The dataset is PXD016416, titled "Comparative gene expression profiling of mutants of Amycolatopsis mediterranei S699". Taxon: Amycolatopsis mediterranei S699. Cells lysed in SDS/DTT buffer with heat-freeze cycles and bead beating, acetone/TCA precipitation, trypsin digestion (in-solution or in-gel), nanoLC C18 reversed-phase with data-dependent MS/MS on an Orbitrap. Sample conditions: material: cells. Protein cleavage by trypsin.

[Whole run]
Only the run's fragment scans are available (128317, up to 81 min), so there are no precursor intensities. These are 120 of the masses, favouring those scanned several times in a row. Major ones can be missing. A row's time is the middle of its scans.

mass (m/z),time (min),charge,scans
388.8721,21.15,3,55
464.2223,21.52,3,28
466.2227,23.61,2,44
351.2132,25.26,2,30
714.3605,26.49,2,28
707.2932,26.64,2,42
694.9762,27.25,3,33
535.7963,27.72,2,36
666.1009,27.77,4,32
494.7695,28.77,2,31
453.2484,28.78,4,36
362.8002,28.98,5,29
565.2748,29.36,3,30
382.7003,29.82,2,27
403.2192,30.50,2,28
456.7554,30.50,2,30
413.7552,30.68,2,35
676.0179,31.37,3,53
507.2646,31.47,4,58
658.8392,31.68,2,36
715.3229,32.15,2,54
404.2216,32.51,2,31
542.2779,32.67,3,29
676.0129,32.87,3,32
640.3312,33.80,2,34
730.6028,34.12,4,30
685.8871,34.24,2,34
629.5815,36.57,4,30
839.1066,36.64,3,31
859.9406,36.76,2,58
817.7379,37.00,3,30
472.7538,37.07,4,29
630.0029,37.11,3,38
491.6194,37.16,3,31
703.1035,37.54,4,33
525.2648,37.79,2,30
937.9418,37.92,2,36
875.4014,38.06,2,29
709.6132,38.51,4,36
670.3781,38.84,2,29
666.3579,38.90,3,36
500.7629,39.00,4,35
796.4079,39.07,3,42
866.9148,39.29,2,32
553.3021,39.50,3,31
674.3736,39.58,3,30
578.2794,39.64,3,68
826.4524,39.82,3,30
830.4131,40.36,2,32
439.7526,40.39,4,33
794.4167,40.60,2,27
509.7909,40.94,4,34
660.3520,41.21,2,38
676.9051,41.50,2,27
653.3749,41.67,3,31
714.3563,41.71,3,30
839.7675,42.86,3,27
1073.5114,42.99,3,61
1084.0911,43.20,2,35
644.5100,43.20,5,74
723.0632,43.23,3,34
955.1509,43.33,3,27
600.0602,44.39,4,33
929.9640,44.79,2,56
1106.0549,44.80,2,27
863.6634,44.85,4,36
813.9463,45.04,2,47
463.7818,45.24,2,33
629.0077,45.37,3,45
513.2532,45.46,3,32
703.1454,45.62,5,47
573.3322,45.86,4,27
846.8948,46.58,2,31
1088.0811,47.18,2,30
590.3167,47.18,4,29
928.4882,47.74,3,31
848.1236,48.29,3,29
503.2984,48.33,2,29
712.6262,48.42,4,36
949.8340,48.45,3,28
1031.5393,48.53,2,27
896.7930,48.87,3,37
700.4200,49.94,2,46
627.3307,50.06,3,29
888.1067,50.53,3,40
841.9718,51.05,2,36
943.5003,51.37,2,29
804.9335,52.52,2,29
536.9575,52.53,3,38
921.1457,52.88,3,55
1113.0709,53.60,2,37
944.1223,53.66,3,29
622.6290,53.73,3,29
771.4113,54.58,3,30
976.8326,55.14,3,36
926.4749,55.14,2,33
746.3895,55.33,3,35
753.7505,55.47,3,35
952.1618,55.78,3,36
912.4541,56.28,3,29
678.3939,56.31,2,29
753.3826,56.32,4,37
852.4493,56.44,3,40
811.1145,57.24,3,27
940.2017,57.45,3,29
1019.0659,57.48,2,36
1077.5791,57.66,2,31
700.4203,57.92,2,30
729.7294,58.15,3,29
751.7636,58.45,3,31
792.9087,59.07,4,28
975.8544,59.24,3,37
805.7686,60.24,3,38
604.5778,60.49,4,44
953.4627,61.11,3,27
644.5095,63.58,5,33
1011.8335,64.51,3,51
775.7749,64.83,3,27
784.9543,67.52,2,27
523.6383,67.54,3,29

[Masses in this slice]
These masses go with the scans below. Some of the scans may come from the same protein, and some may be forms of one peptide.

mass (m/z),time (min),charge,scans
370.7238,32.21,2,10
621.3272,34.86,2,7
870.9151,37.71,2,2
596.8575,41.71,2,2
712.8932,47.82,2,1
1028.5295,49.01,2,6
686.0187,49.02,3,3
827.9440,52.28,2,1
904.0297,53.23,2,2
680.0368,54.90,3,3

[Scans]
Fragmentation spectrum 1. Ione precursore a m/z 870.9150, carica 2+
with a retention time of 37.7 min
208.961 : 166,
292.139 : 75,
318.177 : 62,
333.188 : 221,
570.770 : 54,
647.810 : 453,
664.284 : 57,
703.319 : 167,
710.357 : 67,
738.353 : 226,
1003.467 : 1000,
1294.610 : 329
Top hit: FGIEPGHPLETDDTGR
Match probability: 0.90
Protein: Dihydrolipoamide dehydrogenase (RAM_10650, A0A9R0U7K6)
Peak identities: y9 (1003.467), y12++ (647.810), y12 (1294.610), b7 (738.353), y3 (333.188), y13-H2O++ (703.319), PGH internal (292.139), a7 (710.357), b3 (318.177), y6 (664.284), y10++ (570.770)

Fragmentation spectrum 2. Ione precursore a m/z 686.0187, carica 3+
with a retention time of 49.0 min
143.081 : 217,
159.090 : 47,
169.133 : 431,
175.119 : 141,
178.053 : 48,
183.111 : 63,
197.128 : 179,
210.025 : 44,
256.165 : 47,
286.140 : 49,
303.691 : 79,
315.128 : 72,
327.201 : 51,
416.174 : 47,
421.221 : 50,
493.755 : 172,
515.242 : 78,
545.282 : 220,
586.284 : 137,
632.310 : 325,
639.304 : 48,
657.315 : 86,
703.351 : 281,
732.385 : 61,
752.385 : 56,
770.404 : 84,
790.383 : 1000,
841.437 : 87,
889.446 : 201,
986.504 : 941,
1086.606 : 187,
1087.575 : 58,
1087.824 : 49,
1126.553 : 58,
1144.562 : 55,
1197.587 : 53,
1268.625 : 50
Top hit: AAGDTVAALAAGTPVSASPWSR
Match probability: 0.99
Protein: Dihydrolipoamide dehydrogenase (RAM_10650, A0A9R0U7K6)
Peak identities: y7 (790.383), y9 (986.504), PV-CO internal (169.133), y5 (632.310), y6 (703.351), y4 (545.282), b2 (143.081), y8 (889.446), PV internal (197.128), y9++ (493.755), y1 (175.119), b7 (586.284), b10 (841.437), b8 (657.315), b9 (770.404), b6 (515.242), b4 (315.128), y11-H2O (1126.553), b9-H2O (752.385), y11 (1144.562), y12-H2O (1197.587), AALA internal (327.201), y13-H2O (1268.625), b8-H2O (639.304), AAL internal (256.165), imm. W (159.090), b5 (416.174)

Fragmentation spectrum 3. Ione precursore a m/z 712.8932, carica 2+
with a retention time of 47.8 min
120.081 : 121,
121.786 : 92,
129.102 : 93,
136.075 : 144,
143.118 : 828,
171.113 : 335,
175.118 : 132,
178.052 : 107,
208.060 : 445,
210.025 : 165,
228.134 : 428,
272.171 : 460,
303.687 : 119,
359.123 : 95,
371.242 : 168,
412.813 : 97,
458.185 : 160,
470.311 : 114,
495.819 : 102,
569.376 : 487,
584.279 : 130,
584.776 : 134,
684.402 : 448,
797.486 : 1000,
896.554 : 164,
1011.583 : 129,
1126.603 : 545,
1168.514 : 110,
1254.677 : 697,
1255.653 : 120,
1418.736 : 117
Top hit: AVGADDVIDVVVPR
Match probability: 0.99
Protein: Oxidoreductase (RAM_40510, A0A9R0UD02)
Peak identities: y7 (797.486), a2 (143.118), y12 (1254.677), y10 (1126.603), y5 (569.376), y2 (272.171), y6 (684.402), b3 (228.134), b2 (171.113), y3 (371.242), y8 (896.554), y1 (175.118), y9 (1011.583), y4 (470.311)

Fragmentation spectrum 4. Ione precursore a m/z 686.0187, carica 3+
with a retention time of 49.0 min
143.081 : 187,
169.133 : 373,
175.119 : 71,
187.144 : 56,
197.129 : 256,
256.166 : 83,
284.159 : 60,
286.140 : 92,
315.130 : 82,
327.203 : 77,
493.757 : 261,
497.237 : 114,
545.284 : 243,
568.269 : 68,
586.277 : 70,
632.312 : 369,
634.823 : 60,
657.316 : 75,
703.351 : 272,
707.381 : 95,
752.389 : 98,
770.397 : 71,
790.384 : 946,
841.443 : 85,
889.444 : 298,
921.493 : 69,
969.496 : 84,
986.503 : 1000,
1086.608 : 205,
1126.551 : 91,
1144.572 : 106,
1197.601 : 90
Same precursor as scan 2 and at about the same time. The peaks in common include that scan's y4, y5, y6, y7, y8, y9, y9++ and y11.
Top hit: AAGDTVAALAAGTPVSASPWSR
Match probability: 0.99
Protein: Dihydrolipoamide dehydrogenase (RAM_10650, A0A9R0U7K6)
Peak identities: y9 (986.503), y7 (790.384), PV-CO internal (169.133), y5 (632.312), y8 (889.444), y6 (703.351), y9++ (493.757), PV internal (197.129), y4 (545.284), b2 (143.081), b6-H2O (497.237), y11 (1144.572), b9-H2O (752.389), y11-H2O (1126.551), y12-H2O (1197.601), b10 (841.443), b12 (969.496), AAL internal (256.166), b4 (315.130), AALA internal (327.203), b8 (657.316), b9 (770.397), y1 (175.119), b7 (586.277), b7-H2O (568.269), PVS internal (284.159), y13-H2O++ (634.823)

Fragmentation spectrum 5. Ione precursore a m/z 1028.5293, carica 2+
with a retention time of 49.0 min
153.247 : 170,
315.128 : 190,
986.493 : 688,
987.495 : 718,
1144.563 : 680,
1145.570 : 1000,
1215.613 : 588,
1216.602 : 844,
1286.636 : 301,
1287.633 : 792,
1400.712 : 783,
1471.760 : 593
The same neutral mass as scan 2, at another charge and at about the same time. Shared peaks include that scan's b4, y9 and y11.
Top hit: AAGDTVAALAAGTPVSASPWSR
Match probability: 0.60
Not ruled out: another sequence or form (0.40)
Protein: Dihydrolipoamide dehydrogenase (RAM_10650, A0A9R0U7K6), if the peptide is right
Peak identities: y9 isotope (987.495), y9 (986.493), y11 (1144.563), y12 (1215.613), y13 (1286.636), b4 (315.128)

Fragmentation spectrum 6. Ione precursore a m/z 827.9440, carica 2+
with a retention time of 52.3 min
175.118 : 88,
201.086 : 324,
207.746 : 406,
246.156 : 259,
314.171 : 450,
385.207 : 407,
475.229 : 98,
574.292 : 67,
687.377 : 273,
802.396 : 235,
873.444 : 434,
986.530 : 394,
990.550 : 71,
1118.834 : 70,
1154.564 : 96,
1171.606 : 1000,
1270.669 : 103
Top hit: AELAVGQLADLVNDAR
Match probability: 0.99
Protein: Polyprenyl synthetase (RAM_20770, A0A9R0NXX7)
Peak identities: y11 (1171.606), b3 (314.171), y8 (873.444), b4 (385.207), y9 (986.530), b2 (201.086), y6 (687.377), y2 (246.156), y7 (802.396), y12 (1270.669), y4 (475.229), y1 (175.118), y5 (574.292)

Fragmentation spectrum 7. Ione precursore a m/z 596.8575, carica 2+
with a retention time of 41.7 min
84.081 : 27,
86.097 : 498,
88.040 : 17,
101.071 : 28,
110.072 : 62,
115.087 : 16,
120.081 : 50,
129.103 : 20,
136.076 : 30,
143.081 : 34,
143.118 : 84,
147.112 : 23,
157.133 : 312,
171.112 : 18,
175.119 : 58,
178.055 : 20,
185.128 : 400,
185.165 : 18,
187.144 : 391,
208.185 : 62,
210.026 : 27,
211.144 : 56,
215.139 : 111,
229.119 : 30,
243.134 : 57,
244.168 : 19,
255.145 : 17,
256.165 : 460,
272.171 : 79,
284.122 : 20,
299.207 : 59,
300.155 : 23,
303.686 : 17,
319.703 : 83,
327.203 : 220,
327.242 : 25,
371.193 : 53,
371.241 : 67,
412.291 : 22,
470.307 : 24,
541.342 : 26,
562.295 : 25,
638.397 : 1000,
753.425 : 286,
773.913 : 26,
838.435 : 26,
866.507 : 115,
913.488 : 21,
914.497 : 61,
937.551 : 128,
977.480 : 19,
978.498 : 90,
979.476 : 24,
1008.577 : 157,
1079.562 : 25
Top hit: ALAAIDPAVVPR
Match probability: 0.99
Protein: Polyprenyl synthetase (RAM_20770, A0A9R0NXX7)
Peak identities: y6 (638.397), imm. L/I (86.097), b3 (256.165), b2 (185.128), a2 (157.133), y7 (753.425), b4 (327.203), y10 (1008.577), y9 (937.551), y8 (866.507), AV-CO internal (143.118), y6++ (319.703), y2 (272.171), y3 (371.241), a4 (299.207), y1 (175.119), AAID internal (371.193), AA internal (143.081), ID internal (229.119), y5 (541.342), y4 (470.307), AID internal (300.155), DPA internal (284.122), AV internal (171.112), y2-NH3 (255.145), imm. D (88.040), AA-CO internal (115.087)

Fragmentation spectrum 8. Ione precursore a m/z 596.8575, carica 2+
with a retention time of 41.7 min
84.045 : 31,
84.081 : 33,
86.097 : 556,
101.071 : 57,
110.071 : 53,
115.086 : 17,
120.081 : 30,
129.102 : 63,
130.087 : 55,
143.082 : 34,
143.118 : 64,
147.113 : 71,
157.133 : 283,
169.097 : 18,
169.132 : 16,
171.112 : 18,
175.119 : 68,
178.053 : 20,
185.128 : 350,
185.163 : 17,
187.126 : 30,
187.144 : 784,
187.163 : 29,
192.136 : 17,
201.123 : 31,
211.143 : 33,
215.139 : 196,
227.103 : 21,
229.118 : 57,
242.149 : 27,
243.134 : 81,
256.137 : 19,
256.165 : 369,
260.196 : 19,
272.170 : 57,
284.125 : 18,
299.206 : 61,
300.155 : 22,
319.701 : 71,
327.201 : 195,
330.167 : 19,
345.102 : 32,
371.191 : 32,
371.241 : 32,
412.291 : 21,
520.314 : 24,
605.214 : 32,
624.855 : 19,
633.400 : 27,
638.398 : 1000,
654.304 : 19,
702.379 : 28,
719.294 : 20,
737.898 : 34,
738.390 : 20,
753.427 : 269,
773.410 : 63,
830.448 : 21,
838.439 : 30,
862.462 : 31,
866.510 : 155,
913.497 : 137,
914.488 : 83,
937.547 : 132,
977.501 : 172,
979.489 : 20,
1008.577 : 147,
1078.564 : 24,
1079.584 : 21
Same precursor as scan 7 and at about the same time. Recurring here: scan 7's y2, y3, y6, y6++, y7, y8, y9 and y10.
Top hit: ALAAIDPAVVPR
Match probability: 0.99
Protein: Polyprenyl synthetase (RAM_20770, A0A9R0NXX7)
Peak identities: y6 (638.398), imm. L/I (86.097), b3 (256.165), b2 (185.128), a2 (157.133), y7 (753.427), b4 (327.201), y8 (866.510), y10 (1008.577), y9 (937.547), y6++ (319.701), y1 (175.119), AV-CO internal (143.118), a4 (299.206), ID internal (229.118), y2 (272.170), AA internal (143.082), y3 (371.241), AAID internal (371.191), ID-CO internal (201.123), AID internal (300.155), PA internal (169.097), DPA internal (284.125), AV internal (171.112), AA-CO internal (115.086)

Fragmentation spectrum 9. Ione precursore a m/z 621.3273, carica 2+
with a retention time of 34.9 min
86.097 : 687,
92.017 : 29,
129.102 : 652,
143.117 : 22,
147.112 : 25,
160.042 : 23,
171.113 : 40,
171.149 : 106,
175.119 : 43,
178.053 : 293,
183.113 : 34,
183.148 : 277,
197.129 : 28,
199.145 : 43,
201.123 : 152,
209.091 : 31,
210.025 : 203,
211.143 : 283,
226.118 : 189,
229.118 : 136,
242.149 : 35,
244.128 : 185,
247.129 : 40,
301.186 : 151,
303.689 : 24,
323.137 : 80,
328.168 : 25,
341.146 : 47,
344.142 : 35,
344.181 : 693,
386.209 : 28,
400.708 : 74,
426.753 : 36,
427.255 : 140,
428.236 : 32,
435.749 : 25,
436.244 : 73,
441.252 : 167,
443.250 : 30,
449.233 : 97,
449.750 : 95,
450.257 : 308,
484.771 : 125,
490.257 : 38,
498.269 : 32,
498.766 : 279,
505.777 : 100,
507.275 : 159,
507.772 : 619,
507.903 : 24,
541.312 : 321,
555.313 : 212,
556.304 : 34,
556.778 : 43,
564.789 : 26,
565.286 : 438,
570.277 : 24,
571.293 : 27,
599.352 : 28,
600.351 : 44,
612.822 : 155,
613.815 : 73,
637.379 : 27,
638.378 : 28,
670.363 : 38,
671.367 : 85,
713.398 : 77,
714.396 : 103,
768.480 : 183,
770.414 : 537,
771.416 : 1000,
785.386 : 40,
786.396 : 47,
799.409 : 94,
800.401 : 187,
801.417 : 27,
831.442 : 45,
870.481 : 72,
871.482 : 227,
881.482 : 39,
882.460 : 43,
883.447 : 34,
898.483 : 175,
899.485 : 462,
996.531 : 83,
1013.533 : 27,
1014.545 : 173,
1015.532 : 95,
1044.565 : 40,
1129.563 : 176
Top hit: unidentified

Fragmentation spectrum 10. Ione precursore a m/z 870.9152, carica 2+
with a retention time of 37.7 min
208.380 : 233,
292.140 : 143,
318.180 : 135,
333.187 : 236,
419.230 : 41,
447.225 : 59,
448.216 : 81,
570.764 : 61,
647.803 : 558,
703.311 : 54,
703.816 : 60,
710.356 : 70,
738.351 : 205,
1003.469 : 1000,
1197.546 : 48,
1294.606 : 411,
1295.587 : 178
The same precursor as scan 1 and at about the same time. Recurring here: that scan's b3, b7, y3, y9, y10++, y12 and y12++.
Top hit: FGIEPGHPLETDDTGR
Match probability: 0.90
Protein: Dihydrolipoamide dehydrogenase (RAM_10650, A0A9R0U7K6)
Peak identities: y9 (1003.469), y12++ (647.803), y12 (1294.606), y3 (333.187), b7 (738.351), PGH internal (292.140), b3 (318.180), y4 (448.216), a7 (710.356), y10++ (570.764), y13-NH3++ (703.816), b4 (447.225), y13-H2O++ (703.311), y11 (1197.546), a4 (419.230)

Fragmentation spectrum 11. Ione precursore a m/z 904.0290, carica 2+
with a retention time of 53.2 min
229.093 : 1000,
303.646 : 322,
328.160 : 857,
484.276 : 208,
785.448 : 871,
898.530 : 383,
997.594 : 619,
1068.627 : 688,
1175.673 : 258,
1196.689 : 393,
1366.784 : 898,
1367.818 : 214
Top hit: NNVLGLQAVLPTGEIIR
Match probability: 0.99
Protein: Oxidoreductase (RAM_40510, A0A9R0UD02)
Peak identities: b2 (229.093), y13 (1366.784), y7 (785.448), b3 (328.160), y10 (1068.627), y9 (997.594), y11 (1196.689), y8 (898.530)

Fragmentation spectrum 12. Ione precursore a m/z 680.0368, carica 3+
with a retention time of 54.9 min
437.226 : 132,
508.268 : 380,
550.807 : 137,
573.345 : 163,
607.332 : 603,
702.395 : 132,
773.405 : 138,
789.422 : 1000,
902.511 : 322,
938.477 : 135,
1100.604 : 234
Top hit: LWHAVPSFPTISEVWLR
Match probability: 0.99
Protein: Dihydrolipoamide dehydrogenase (RAM_10650, A0A9R0U7K6)
Peak identities: y6 (789.422), b5 (607.332), b4 (508.268), y7 (902.511), y9 (1100.604), y4 (573.345), b7-H2O (773.405), y9++ (550.807), b8 (938.477), y5 (702.395), b3 (437.226)

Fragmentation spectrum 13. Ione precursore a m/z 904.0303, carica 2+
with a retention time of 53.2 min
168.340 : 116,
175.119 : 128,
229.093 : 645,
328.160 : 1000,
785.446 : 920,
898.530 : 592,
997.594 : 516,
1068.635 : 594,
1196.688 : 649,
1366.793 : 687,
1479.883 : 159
The same precursor as scan 11 and at about the same time. The peaks in common include scan 11's b2, b3, y7, y8, y9, y10, y11 and y13.
Top hit: NNVLGLQAVLPTGEIIR
Match probability: 0.99
Protein: Oxidoreductase (RAM_40510, A0A9R0UD02)
Peak identities: b3 (328.160), y7 (785.446), y13 (1366.793), y11 (1196.688), b2 (229.093), y10 (1068.635), y8 (898.530), y9 (997.594), y14 (1479.883), y1 (175.119)

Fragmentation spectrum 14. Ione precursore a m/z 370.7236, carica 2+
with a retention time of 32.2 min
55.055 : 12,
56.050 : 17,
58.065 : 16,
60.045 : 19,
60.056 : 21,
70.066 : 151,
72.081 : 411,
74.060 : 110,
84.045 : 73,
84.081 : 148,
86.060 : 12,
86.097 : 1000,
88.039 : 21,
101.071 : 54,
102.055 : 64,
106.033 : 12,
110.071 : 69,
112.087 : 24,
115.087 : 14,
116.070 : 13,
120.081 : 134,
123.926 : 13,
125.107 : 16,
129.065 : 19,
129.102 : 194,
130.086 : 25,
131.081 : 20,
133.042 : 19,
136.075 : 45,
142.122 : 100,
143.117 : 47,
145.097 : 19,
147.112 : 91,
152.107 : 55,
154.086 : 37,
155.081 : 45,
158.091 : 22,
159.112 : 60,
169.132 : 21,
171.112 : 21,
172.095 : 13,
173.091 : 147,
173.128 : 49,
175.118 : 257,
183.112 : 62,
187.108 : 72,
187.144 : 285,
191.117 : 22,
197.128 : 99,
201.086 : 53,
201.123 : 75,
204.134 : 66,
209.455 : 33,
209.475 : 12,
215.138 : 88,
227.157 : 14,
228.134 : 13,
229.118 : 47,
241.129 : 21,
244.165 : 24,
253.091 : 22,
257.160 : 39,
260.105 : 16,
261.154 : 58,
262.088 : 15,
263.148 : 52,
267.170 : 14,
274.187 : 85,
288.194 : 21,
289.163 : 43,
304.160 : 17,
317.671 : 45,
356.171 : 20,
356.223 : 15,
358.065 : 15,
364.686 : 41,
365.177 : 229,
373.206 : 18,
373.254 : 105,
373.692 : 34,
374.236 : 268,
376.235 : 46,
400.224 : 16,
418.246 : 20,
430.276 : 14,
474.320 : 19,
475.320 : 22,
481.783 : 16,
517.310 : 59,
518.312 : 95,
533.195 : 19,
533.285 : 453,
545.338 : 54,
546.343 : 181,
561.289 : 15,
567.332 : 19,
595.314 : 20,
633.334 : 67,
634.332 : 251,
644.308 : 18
Top hit: unidentified

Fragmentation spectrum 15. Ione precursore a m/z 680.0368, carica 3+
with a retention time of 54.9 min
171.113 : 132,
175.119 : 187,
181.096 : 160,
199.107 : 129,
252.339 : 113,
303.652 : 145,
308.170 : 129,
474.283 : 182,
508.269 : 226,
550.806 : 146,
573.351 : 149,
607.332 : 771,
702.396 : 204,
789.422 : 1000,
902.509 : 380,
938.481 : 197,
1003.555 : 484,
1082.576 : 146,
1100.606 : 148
The same precursor as scan 12 and at about the same time. The peaks in common include that scan's b5, b8, y4, y5, y6, y7, y9 and y9++.
Top hit: LWHAVPSFPTISEVWLR
Match probability: 0.99
Protein: Dihydrolipoamide dehydrogenase (RAM_10650, A0A9R0U7K6)
Peak identities: y6 (789.422), b5 (607.332), y8 (1003.555), y7 (902.509), b4 (508.269), y5 (702.396), b8 (938.481), y1 (175.119), y3 (474.283), PT-H2O internal (181.096), y4 (573.351), y9 (1100.606), y9++ (550.806), AV internal (171.113), HAV internal (308.170), PT internal (199.107)

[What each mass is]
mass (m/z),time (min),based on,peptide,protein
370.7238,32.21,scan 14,not assigned,-
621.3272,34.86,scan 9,not assigned,-
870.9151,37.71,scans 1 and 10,FGIEPGHPLETDDTGR,Dihydrolipoamide dehydrogenase (A0A9R0U7K6)
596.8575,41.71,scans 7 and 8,ALAAIDPAVVPR,Polyprenyl synthetase (A0A9R0NXX7)
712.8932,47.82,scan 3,AVGADDVIDVVVPR,Oxidoreductase (A0A9R0UD02)
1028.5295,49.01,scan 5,AAGDTVAALAAGTPVSASPWSR (uncertain),"Dihydrolipoamide dehydrogenase (A0A9R0U7K6), if the peptide is right"
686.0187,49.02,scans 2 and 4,AAGDTVAALAAGTPVSASPWSR,Dihydrolipoamide dehydrogenase (A0A9R0U7K6)
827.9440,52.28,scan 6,AELAVGQLADLVNDAR,Polyprenyl synthetase (A0A9R0NXX7)
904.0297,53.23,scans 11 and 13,NNVLGLQAVLPTGEIIR,Oxidoreductase (A0A9R0UD02)
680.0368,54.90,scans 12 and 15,LWHAVPSFPTISEVWLR,Dihydrolipoamide dehydrogenase (A0A9R0U7K6)

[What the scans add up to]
- Scans 1, 2, 4, 10, 12 and 15: 3 peptides of Dihydrolipoamide dehydrogenase (RAM_10650, A0A9R0U7K6). These scans cover residues 266-281, 312-333 and 431-447 of its 454 residues. Scan 5 may belong here too.
- Scans 3, 11 and 13: 2 peptides of Oxidoreductase (RAM_40510, A0A9R0UD02). These scans cover residues 160-176 and 336-349 of its 461 residues.
- Scans 6, 7 and 8: 2 peptides of Polyprenyl synthetase (RAM_20770, A0A9R0NXX7). These scans cover residues 181-196 and 338-349 of its 367 residues.